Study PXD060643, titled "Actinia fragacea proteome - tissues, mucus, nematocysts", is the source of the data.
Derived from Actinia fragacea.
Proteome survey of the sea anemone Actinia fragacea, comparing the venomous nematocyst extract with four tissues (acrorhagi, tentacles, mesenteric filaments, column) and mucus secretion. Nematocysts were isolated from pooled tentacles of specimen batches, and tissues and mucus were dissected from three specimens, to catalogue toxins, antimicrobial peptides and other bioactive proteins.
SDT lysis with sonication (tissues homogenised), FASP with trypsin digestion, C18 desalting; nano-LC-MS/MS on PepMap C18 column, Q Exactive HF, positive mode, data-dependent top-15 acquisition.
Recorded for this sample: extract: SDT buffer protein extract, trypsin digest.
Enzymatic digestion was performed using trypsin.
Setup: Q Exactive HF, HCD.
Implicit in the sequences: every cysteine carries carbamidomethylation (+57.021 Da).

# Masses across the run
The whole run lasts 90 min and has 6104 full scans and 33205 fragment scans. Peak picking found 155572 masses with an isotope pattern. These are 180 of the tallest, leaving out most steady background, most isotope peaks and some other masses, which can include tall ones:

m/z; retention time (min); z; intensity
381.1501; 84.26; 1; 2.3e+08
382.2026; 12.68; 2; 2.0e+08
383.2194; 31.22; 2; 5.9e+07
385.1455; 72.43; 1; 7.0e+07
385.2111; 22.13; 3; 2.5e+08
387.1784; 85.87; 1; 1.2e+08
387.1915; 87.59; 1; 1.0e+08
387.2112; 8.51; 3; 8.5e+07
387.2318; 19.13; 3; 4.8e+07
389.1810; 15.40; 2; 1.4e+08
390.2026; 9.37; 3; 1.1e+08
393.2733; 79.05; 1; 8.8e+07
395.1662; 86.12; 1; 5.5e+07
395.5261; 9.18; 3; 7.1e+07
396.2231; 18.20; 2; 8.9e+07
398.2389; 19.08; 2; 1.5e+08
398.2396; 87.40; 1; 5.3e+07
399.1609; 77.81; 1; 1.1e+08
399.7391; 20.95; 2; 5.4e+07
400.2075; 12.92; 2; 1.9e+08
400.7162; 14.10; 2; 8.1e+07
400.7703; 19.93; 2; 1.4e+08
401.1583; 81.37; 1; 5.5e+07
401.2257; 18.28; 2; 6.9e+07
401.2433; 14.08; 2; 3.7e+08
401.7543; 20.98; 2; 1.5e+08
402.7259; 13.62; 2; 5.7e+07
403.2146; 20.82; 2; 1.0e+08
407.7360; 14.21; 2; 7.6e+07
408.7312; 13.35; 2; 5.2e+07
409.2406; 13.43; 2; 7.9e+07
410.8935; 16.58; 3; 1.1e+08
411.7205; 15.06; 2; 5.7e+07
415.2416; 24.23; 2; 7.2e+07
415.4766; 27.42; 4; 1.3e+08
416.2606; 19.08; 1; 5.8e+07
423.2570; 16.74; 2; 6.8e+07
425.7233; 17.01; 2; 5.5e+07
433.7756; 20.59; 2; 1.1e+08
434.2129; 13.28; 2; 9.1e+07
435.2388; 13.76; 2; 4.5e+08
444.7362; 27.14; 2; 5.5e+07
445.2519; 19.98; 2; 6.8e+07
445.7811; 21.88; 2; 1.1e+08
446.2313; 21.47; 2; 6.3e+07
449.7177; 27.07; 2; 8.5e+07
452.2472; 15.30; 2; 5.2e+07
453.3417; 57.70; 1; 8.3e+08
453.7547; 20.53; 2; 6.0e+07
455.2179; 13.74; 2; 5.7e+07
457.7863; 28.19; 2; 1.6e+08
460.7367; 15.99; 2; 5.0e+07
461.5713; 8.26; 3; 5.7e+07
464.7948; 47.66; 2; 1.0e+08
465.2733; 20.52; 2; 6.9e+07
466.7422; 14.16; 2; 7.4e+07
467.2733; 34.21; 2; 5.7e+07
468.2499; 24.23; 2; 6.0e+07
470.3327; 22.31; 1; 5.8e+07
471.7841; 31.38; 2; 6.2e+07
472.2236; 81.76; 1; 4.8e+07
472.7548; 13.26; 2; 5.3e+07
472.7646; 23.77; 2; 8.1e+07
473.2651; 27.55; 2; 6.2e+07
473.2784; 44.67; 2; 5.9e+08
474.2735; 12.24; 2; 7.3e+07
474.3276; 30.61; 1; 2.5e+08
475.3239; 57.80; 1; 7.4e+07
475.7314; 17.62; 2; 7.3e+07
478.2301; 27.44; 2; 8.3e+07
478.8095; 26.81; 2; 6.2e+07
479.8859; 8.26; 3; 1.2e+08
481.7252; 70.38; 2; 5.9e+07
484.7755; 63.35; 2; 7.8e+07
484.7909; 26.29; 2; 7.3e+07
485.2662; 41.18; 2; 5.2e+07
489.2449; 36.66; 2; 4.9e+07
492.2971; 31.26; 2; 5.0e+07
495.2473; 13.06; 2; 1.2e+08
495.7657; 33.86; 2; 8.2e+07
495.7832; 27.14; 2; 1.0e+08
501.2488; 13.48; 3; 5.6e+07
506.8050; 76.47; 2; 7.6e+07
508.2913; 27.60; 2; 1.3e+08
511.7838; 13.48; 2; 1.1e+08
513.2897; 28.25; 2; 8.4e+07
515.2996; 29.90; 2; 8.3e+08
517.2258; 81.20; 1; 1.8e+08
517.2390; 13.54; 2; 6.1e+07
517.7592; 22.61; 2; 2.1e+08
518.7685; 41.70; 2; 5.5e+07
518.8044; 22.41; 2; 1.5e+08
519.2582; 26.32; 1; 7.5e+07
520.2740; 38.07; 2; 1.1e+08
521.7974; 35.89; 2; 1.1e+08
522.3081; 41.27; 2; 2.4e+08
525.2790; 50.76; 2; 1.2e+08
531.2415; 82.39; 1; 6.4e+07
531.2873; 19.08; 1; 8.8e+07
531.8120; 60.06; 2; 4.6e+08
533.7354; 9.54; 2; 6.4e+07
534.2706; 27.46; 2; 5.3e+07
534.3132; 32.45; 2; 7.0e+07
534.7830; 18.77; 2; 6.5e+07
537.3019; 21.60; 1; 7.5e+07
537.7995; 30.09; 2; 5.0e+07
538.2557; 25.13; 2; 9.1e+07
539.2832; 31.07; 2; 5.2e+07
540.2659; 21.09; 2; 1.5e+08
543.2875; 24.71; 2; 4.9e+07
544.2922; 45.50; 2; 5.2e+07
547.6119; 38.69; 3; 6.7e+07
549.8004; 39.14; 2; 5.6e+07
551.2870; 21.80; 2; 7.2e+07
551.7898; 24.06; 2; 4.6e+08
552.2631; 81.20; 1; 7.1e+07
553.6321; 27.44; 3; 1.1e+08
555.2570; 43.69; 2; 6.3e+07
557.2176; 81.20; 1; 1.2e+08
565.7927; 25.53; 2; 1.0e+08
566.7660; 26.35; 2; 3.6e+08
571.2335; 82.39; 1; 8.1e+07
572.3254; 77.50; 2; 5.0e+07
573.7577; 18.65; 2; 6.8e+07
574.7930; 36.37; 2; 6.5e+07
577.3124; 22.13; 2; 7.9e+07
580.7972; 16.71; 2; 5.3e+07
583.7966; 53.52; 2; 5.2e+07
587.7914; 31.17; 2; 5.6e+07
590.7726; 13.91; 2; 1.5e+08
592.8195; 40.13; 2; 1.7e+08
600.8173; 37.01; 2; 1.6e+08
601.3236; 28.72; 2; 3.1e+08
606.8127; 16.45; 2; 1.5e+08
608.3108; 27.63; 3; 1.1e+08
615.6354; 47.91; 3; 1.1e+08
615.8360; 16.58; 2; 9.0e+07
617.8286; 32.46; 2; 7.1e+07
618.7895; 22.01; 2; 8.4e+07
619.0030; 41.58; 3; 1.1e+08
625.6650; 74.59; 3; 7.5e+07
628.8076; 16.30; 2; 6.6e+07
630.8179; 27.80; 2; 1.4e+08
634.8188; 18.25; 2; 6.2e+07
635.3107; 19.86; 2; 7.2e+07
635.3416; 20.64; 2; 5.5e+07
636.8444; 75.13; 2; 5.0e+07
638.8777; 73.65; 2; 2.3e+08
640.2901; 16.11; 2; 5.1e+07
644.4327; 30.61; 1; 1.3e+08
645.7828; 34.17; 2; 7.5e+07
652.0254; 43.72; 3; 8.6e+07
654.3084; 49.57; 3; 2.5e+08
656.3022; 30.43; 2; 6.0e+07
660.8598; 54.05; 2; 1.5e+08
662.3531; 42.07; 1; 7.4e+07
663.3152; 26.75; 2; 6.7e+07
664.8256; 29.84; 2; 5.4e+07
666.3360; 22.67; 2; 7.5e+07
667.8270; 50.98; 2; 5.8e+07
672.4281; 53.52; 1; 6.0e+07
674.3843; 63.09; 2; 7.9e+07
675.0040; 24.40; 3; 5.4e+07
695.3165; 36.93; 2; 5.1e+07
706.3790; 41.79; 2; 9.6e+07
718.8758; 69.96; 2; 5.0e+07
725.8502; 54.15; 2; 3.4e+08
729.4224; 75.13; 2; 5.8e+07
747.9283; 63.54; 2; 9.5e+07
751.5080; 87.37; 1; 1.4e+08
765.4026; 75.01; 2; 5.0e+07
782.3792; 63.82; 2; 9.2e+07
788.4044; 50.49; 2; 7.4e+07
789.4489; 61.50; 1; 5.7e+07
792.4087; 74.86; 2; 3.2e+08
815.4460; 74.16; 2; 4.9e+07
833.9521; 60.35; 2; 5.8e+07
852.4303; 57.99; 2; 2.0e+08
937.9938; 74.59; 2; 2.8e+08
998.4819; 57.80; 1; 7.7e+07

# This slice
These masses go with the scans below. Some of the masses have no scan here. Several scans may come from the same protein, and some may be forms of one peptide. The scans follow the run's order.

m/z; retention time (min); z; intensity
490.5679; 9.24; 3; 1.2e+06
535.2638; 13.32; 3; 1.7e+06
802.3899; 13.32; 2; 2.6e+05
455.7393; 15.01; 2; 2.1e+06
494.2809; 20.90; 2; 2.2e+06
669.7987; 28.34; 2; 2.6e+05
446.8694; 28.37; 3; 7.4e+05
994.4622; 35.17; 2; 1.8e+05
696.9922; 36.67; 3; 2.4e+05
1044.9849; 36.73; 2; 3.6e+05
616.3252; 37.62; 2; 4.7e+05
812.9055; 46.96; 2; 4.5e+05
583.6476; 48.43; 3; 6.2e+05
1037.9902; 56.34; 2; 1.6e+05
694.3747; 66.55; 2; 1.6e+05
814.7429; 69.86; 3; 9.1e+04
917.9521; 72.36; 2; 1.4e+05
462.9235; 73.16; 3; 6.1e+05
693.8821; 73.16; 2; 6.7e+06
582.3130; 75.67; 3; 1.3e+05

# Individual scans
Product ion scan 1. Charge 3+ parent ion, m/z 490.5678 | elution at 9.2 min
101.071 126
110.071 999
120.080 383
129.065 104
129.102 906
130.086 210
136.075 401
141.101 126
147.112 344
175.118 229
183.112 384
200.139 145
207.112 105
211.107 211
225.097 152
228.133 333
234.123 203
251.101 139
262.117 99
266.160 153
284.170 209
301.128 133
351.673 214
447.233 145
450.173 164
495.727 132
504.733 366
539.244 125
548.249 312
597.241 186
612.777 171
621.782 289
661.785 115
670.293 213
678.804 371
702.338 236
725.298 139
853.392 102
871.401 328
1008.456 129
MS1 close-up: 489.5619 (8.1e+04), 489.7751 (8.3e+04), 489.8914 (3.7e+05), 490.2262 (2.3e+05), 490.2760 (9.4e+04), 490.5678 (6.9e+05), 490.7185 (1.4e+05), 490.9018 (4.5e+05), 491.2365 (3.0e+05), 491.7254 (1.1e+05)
Candidates:
- LNFSHGTHEYHK [99%]
Interpreted peaks:
* 147.112 = y1
* 284.170 = y2
* 447.233 = y3
* 871.401 = y7
* 1008.456 = y8
* 504.733 = y8^2
* 548.249 = y9^2
* 621.782 = y10^2
* 678.804 = y11^2
* 228.133 = b2
* 129.102 = y1-H2O
* 130.086 = y1-NH3
* 266.160 = y2-H2O
* 853.392 = y7-H2O
* 495.727 = y8-H2O^2
* 539.244 = y9-H2O^2
* 612.777 = y10-H2O^2
* 670.293 = y11-NH3^2
* 211.107 = b2-NH3
* 200.139 = a2
* 225.097 = int. SH
* 234.123 = int. NF-CO
* 262.117 = int. NF
* 301.128 = int. YH
* 110.071 = imm H
* 120.080 = imm F
* 136.075 = imm Y

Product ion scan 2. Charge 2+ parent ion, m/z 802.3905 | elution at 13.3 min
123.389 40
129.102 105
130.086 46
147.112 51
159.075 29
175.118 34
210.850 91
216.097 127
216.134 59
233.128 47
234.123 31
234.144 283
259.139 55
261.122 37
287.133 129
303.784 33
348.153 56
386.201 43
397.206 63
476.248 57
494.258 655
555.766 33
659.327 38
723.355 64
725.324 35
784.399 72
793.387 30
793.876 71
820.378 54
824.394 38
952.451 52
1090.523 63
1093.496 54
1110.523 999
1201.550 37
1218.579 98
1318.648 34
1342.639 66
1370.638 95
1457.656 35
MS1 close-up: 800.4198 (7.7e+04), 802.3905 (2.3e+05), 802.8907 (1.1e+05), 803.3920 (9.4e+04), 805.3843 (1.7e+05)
Candidates:
- SAGAVQNRPNDPYSK [99%]
Interpreted peaks:
* 147.112 = y1
* 234.144 = y2
* 397.206 = y3
* 494.258 = y4
* 820.378 = y7
* 1090.523 = y9
* 1218.579 = y10
* 659.327 = y11^2
* 723.355 = y13^2
* 159.075 = b2
* 216.097 = b3
* 287.133 = b4
* 386.201 = b5
* 784.399 = b8
* 1110.523 = b11
* 555.766 = b11^2
* 1370.638 = b13
* 1457.656 = b14
* 129.102 = y1-H2O
* 130.086 = y1-NH3
* 216.134 = y2-H2O
* 476.248 = y4-H2O
* 1201.550 = y10-NH3
* 1093.496 = b11-NH3
* 259.139 = a4
* 1342.639 = a13
* 793.387 = p-H2O^2
* 793.876 = p-NH3^2
* 233.128 = int. PY-CO
* 261.122 = int. PY
* 348.153 = int. PYS

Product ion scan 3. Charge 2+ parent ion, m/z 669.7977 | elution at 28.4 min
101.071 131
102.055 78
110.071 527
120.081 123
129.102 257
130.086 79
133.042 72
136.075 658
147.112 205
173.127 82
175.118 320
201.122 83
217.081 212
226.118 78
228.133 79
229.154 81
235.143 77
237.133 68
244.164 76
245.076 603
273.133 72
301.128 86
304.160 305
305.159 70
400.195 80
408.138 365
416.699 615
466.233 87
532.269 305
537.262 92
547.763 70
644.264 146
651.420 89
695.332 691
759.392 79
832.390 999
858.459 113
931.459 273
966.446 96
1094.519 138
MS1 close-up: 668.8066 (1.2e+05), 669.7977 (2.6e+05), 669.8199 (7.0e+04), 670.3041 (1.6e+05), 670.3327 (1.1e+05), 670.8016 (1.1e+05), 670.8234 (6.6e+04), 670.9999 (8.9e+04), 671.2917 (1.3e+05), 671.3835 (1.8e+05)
Candidates:
- DEYVHYVEER [99%]
Interpreted peaks:
* 175.118 = y1
* 304.160 = y2
* 532.269 = y4
* 695.332 = y5
* 832.390 = y6
* 416.699 = y6^2
* 931.459 = y7
* 466.233 = y7^2
* 1094.519 = y8
* 547.763 = y8^2
* 245.076 = b2
* 408.138 = b3
* 644.264 = b5
* 217.081 = a2
* 237.133 = int. VH
* 273.133 = int. HY-CO
* 301.128 = int. HY
* 400.195 = int. YVH
* 102.055 = imm E
* 110.071 = imm H
* 136.075 = imm Y

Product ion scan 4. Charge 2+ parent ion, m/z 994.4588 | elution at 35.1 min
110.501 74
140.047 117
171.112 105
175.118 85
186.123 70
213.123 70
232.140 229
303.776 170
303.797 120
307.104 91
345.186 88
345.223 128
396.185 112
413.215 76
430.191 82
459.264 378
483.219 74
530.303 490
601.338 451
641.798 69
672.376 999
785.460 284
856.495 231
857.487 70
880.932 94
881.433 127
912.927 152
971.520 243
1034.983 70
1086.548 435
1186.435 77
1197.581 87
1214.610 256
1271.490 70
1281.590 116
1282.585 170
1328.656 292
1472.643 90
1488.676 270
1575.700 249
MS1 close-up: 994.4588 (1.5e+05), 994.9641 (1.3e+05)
Candidates:
- VAAGNSCNQDDAIAAANLGR [99%]
Interpreted peaks:
* 175.118 = y1
* 232.140 = y2
* 345.223 = y3
* 459.264 = y4
* 530.303 = y5
* 601.338 = y6
* 672.376 = y7
* 785.460 = y8
* 856.495 = y9
* 971.520 = y10
* 1086.548 = y11
* 1214.610 = y12
* 1328.656 = y13
* 1488.676 = y14
* 1575.700 = y15
* 171.112 = b2
* 413.215 = b5
* 1197.581 = y12-NH3
* 396.185 = b5-NH3
* 483.219 = b6-NH3
* 1186.435 = b12-NH3

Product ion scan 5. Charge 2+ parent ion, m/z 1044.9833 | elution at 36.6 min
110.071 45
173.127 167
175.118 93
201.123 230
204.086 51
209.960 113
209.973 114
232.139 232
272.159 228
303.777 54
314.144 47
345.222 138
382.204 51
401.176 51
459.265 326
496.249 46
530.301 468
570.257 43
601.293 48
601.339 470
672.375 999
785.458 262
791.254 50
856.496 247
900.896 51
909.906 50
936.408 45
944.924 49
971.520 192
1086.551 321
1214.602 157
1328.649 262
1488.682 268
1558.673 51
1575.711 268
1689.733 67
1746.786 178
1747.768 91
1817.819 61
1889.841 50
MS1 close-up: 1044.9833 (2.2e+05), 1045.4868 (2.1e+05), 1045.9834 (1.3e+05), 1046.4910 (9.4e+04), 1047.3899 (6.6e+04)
Relative to scan 4, this peptide measures about 101.05 Da heavier. The peaks in common include that scan's y8, y9, y10, y11, y12, y13, y14 and y15. Moved by the same mass: scan 4's b2 to 272.159 (b3 here).
Candidates:
- TVAAGNSCNQDDAIAAANLGR [99%]
Interpreted peaks:
* 175.118 = y1
* 232.139 = y2
* 345.222 = y3
* 459.265 = y4
* 530.301 = y5
* 601.339 = y6
* 672.375 = y7
* 785.458 = y8
* 856.496 = y9
* 971.520 = y10
* 1086.551 = y11
* 1214.602 = y12
* 1328.649 = y13
* 1488.682 = y14
* 1575.711 = y15
* 1746.786 = y17
* 1817.819 = y18
* 944.924 = y19^2
* 201.123 = b2
* 272.159 = b3
* 601.293 = b7
* 1558.673 = y15-NH3
* 900.896 = y18-NH3^2
* 936.408 = y19-NH3^2
* 382.204 = b5-H2O
* 496.249 = b6-H2O
* 173.127 = a2
* 314.144 = int. AAGN

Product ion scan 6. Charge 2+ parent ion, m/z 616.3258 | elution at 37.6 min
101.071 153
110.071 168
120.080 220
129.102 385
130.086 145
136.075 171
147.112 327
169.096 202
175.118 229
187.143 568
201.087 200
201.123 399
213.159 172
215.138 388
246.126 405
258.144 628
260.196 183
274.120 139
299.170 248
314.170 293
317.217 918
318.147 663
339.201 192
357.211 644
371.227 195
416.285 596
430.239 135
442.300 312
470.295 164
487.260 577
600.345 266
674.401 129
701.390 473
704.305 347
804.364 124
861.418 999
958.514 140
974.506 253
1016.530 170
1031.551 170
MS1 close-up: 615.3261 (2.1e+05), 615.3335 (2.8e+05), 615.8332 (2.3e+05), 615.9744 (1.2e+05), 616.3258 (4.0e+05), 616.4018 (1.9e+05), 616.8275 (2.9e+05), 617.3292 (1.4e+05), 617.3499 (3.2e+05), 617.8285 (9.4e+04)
Candidates:
- SGLICTIGPASR [99%]
Interpreted peaks:
* 175.118 = y1
* 430.239 = y4
* 487.260 = y5
* 600.345 = y6
* 701.390 = y7
* 861.418 = y8
* 974.506 = y9
* 258.144 = b3
* 371.227 = b4
* 339.201 = int. IGPA

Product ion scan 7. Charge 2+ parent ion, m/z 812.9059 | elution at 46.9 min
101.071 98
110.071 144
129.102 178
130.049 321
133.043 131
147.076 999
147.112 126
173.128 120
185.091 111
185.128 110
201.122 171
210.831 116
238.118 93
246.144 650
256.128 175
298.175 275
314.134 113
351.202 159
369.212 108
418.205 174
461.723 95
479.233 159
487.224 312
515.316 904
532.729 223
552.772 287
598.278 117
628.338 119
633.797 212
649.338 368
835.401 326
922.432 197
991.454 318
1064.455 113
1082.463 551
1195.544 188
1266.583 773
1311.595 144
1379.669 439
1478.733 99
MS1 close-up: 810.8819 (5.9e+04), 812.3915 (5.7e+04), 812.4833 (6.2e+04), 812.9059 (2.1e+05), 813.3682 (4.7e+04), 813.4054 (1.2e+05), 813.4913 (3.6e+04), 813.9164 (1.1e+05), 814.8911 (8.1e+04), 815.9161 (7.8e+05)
Candidates:
- HNVQGLGESCIALVQ [99%]
Interpreted peaks:
* 147.076 = y1
* 246.144 = y2
* 479.233 = b4
* 649.338 = b6
* 835.401 = b8
* 418.205 = b8^2
* 922.432 = b9
* 461.723 = b9^2
* 1082.463 = b10
* 1195.544 = b11
* 598.278 = b11^2
* 1266.583 = b12
* 633.797 = b12^2
* 1379.669 = b13
* 1478.733 = b14
* 130.049 = y1-NH3
* 1064.455 = b10-H2O
* 532.729 = b10-H2O^2
* 185.128 = int. IA
* 101.071 = imm Q
* 110.071 = imm H
* 133.043 = imm C(cam)

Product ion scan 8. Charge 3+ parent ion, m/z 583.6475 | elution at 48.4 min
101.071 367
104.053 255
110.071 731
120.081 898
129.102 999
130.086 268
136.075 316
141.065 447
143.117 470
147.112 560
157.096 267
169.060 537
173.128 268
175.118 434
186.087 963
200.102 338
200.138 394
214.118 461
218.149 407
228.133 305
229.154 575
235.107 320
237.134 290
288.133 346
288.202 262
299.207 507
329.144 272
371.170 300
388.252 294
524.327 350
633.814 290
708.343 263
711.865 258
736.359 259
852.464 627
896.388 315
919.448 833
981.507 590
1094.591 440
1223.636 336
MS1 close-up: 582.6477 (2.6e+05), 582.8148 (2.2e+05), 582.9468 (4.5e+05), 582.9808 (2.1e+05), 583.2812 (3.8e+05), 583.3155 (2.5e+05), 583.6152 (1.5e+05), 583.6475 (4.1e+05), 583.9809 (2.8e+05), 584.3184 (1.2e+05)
Candidates:
- VGGIAQELEAQEHVLR [99%]
Interpreted peaks:
* 175.118 = y1
* 288.202 = y2
* 524.327 = y4
* 852.464 = y7
* 981.507 = y8
* 1094.591 = y9
* 1223.636 = y10
* 711.865 = y12^2
* 157.096 = b2
* 214.118 = b3
* 129.102 = a2
* 228.133 = int. GGI
* 329.144 = int. AQE
* 101.071 = imm Q
* 110.071 = imm H

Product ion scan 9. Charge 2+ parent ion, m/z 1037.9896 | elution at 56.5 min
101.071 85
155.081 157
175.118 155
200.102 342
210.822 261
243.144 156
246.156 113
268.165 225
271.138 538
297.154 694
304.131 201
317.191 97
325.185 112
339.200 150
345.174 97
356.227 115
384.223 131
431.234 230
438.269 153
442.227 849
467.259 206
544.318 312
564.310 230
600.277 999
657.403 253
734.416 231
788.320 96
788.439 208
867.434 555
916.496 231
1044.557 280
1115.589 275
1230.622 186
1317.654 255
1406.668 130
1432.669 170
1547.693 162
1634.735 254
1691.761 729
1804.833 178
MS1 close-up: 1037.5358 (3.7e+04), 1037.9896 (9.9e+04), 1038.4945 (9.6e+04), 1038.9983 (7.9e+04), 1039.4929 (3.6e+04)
Candidates:
- GAAALGSDDSDAQQMLLNAAR [99%]
Interpreted peaks:
* 175.118 = y1
* 246.156 = y2
* 317.191 = y3
* 431.234 = y4
* 544.318 = y5
* 657.403 = y6
* 788.439 = y7
* 916.496 = y8
* 1044.557 = y9
* 1115.589 = y10
* 1230.622 = y11
* 1317.654 = y12
* 1432.669 = y13
* 1547.693 = y14
* 1634.735 = y15
* 1691.761 = y16
* 1804.833 = y17
* 200.102 = b3
* 271.138 = b4
* 384.223 = b5
* 101.071 = a2
* 243.144 = a4
* 356.227 = a5

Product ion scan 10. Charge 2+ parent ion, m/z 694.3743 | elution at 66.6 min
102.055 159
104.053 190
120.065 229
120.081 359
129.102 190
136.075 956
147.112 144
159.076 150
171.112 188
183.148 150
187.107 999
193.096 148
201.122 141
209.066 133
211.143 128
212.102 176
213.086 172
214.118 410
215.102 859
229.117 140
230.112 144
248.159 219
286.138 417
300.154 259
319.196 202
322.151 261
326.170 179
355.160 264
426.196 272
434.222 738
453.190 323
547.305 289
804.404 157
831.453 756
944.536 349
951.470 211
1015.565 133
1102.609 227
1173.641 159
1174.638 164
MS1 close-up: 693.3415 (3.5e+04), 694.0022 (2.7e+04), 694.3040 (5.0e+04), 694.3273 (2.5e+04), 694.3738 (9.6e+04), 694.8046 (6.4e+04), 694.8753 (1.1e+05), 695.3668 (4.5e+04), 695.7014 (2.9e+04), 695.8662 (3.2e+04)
Candidates:
- DVASALGNLIN[+0.9840]ATK [99%]
Interpreted peaks:
* 147.112 = y1
* 248.159 = y2
* 319.196 = y3
* 434.222 = y4
* 547.305 = y5
* 831.453 = y8
* 944.536 = y9
* 1015.565 = y10
* 1102.609 = y11
* 1173.641 = y12
* 215.102 = b2
* 286.138 = b3
* 129.102 = y1-H2O
* 355.160 = b4-H2O
* 426.196 = b5-H2O
* 187.107 = a2
* 159.076 = int. AS
* 171.112 = int. VA
* 201.122 = int. IN[+0.9840]-CO
* 212.102 = int. ASA-H2O
* 229.117 = int. IN[+0.9840]
* 230.112 = int. ASA
* 300.154 = int. IN[+0.9840]A
* 1174.638 = y12 13C

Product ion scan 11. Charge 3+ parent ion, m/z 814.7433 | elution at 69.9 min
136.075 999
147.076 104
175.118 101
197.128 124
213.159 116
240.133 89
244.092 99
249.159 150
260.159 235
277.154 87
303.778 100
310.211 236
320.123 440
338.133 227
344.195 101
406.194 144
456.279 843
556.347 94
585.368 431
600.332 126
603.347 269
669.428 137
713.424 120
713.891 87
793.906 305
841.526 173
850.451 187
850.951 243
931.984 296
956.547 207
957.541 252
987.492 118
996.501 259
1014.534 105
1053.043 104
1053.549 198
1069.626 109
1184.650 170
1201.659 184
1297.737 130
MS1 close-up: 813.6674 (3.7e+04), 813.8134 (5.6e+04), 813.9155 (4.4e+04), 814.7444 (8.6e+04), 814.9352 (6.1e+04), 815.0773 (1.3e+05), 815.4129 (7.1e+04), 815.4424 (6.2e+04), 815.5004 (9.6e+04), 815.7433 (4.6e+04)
Candidates:
- SSYLEYLCELDIDKQPVTIR [99%]
Interpreted peaks:
* 175.118 = y1
* 585.368 = y5
* 713.424 = y6
* 841.526 = y7
* 956.547 = y8
* 1069.626 = y9
* 1184.650 = y10
* 1297.737 = y11
* 713.891 = y12^2
* 793.906 = y13^2
* 850.451 = y14^2
* 931.984 = y15^2
* 996.501 = y16^2
* 1053.043 = y17^2
* 338.133 = b3
* 987.492 = y16-H2O^2
* 320.123 = b3-H2O
* 147.076 = a2
* 197.128 = int. PV
* 249.159 = int. YL-CO
* 277.154 = int. YL
* 406.194 = int. YLE
* 136.075 = imm Y
* 850.951 = y14^2 13C
* 1053.549 = y17^2 13C

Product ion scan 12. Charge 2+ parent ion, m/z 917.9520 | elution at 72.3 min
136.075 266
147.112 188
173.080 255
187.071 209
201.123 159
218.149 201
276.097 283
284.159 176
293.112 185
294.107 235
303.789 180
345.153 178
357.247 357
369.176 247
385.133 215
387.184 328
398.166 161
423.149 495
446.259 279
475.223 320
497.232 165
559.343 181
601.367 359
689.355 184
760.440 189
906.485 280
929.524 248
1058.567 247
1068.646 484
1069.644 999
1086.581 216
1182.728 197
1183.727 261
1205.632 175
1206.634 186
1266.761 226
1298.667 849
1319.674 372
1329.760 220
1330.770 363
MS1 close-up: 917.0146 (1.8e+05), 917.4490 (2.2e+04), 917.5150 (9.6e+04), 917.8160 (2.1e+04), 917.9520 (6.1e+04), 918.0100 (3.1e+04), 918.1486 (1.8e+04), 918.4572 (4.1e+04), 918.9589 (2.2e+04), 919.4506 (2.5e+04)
Candidates:
- ADESLNFEEQILEVAK [99%]
Interpreted peaks:
* 147.112 = y1
* 218.149 = y2
* 446.259 = y4
* 559.343 = y5
* 929.524 = y8
* 1058.567 = y9
* 1205.632 = y10
* 1319.674 = y11
* 187.071 = b2
* 201.123 = y2-NH3
* 385.133 = b4-H2O
* 1206.634 = y10 13C

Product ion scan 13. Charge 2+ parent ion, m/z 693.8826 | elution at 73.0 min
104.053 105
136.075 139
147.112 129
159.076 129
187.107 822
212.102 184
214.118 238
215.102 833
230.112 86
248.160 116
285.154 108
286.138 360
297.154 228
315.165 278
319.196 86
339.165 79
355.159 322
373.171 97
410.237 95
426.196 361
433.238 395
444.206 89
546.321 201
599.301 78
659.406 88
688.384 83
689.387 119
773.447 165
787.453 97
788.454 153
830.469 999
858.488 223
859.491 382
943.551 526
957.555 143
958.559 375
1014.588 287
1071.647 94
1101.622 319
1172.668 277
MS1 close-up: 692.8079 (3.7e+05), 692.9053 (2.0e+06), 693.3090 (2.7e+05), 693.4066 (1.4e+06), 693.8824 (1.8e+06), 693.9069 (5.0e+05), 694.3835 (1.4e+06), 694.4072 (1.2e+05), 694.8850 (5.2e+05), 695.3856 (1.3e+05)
Relative to scan 10, the neutral mass is about 0.98 Da lighter. Recurring here: scan 10's b2, b3, y1, y2 and y3. Moved by the same mass: scan 10's y4 to 433.238, y5 to 546.321, y8 to 830.469, y9 to 943.551, y10 to 1014.588.
Candidates:
- DVASALGNLINATK [99%]
Interpreted peaks:
* 147.112 = y1
* 248.160 = y2
* 319.196 = y3
* 433.238 = y4
* 546.321 = y5
* 659.406 = y6
* 773.447 = y7
* 830.469 = y8
* 943.551 = y9
* 1014.588 = y10
* 1101.622 = y11
* 1172.668 = y12
* 215.102 = b2
* 286.138 = b3
* 373.171 = b4
* 444.206 = b5
* 355.159 = b4-H2O
* 426.196 = b5-H2O
* 187.107 = a2
* 159.076 = int. AS
* 212.102 = int. ASA-H2O
* 230.112 = int. ASA
* 285.154 = int. LGN
Probable co-eluting peptide: VNTLVAVADELIK/2 at m/z 692.91, with b2 214.118, b3 315.165, y6 688.384, y7 787.453, y8 858.488, y9 957.555

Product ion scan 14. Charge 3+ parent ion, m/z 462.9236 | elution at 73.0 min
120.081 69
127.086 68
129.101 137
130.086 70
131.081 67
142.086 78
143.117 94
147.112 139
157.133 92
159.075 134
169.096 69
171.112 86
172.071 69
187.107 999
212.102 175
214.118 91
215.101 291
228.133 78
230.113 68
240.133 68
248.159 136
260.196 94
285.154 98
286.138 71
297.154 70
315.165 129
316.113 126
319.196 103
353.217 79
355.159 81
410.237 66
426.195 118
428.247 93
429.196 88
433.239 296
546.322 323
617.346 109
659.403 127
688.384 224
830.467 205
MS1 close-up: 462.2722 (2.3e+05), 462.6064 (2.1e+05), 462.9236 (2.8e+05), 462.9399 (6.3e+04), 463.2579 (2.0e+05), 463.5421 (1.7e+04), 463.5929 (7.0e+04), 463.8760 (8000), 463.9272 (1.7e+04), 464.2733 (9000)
The same neutral mass as scan 13, at another charge and at about the same time. Recurring here: that scan's b3, y1, y2, y3, y4, y5, y6 and y8.
Candidates:
- DVASALGNLINATK [99%]
Interpreted peaks:
* 147.112 = y1
* 248.159 = y2
* 319.196 = y3
* 433.239 = y4
* 546.322 = y5
* 659.403 = y6
* 830.467 = y8
* 215.101 = b2
* 286.138 = b3
* 129.101 = y1-H2O
* 130.086 = y1-NH3
* 355.159 = b4-H2O
* 426.195 = b5-H2O
* 187.107 = a2
* 131.081 = int. AS-CO
* 143.117 = int. VA-CO
* 159.075 = int. AS
* 171.112 = int. VA
* 172.071 = int. GN
* 212.102 = int. ASA-H2O
* 228.133 = int. NL
* 230.113 = int. ASA
* 285.154 = int. LGN
Probable co-eluting peptide: VNTLVAVADELIK/3 at m/z 462.27, with b2 214.118, y2 260.196, b3 315.165, b4 428.247, y5 617.346, y6 688.384

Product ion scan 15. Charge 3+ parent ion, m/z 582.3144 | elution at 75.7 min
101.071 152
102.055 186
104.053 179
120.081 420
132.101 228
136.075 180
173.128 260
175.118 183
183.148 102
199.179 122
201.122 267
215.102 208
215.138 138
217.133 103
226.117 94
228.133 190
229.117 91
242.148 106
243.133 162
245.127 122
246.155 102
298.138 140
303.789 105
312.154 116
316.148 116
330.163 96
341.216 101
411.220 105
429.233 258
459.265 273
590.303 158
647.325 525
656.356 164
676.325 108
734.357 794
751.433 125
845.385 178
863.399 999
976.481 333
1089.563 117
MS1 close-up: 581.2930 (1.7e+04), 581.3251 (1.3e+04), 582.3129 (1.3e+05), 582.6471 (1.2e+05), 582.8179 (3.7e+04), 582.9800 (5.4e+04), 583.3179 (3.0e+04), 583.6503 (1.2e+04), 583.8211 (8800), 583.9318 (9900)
Candidates:
- VDTIVQLIESGMNVAR [99%]
Interpreted peaks:
* 175.118 = y1
* 246.155 = y2
* 459.265 = y4
* 590.303 = y5
* 647.325 = y6
* 734.357 = y7
* 863.399 = y8
* 976.481 = y9
* 1089.563 = y10
* 215.102 = b2
* 316.148 = b3
* 429.233 = b4
* 656.356 = b6
* 845.385 = y8-H2O
* 298.138 = b3-H2O
* 411.220 = b4-H2O
* 751.433 = b7-H2O
* 215.138 = int. TI
* 228.133 = int. VQ
* 242.148 = int. QL
* 243.133 = int. IE
* 312.154 = int. DTI-H2O
* 330.163 = int. DTI
* 341.216 = int. IVQ
* 101.071 = imm Q
* 102.055 = imm E
* 104.053 = imm M

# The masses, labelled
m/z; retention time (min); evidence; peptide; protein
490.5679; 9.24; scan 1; LNFSHGTHEYHK; Pyruvate kinase (A0A6P8I9C5)
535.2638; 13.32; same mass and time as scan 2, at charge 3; SAGAVQNRPNDPYSK; Talin-2-like (A0A6P8IU60)
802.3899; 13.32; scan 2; SAGAVQNRPNDPYSK; Talin-2-like (A0A6P8IU60)
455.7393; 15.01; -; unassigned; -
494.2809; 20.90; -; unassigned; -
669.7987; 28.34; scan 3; DEYVHYVEER; Pyruvate kinase (A0A6P8I9C5)
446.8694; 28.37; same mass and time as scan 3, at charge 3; DEYVHYVEER; Pyruvate kinase (A0A6P8I9C5)
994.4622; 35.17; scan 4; VAAGNSCNQDDAIAAANLGR; Talin-2-like (A0A6P8IU60)
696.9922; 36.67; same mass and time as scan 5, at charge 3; TVAAGNSCNQDDAIAAANLGR; Talin-2-like (A0A6P8IU60)
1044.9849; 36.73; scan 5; TVAAGNSCNQDDAIAAANLGR; Talin-2-like (A0A6P8IU60)
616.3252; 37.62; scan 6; SGLICTIGPASR; Pyruvate kinase (A0A6P8I9C5)
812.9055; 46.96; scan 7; HNVQGLGESCIALVQ; Talin-2-like (A0A6P8IU60)
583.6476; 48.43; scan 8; VGGIAQELEAQEHVLR; Talin-2-like (A0A6P8IU60)
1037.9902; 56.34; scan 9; GAAALGSDDSDAQQMLLNAAR; Talin-2-like (A0A6P8IU60)
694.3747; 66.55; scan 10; DVASALGNLIN[+0.9840]ATK; Talin-2-like (A0A6P8IU60)
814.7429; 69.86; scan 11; SSYLEYLCELDIDKQPVTIR; Pyruvate kinase (A0A6P8I9C5)
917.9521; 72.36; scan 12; ADESLNFEEQILEVAK; Talin-2-like (A0A6P8IU60)
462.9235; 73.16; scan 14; DVASALGNLINATK; Talin-2-like (A0A6P8IU60)
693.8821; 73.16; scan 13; DVASALGNLINATK; Talin-2-like (A0A6P8IU60)
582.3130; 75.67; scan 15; VDTIVQLIESGMNVAR; Pyruvate kinase (A0A6P8I9C5)

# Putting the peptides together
- Scans 1, 3, 6, 11 and 15: 5 peptides of Pyruvate kinase (LOC116300021, A0A6P8I9C5, Actinia tenebrosa). These scans cover residues 8-17, 27-46, 48-59 and 61-88 of its 553 residues.
- Scans 2, 4, 5, 7, 8, 9, 10, 12, 13 and 14: 8 peptides of Talin-2-like (LOC116304195, A0A6P8IU60, Actinia tenebrosa). These scans cover residues 1945-1974, 2093-2127, 2217-2237, 2362-2377 and 2521-2536 of its 2562 residues.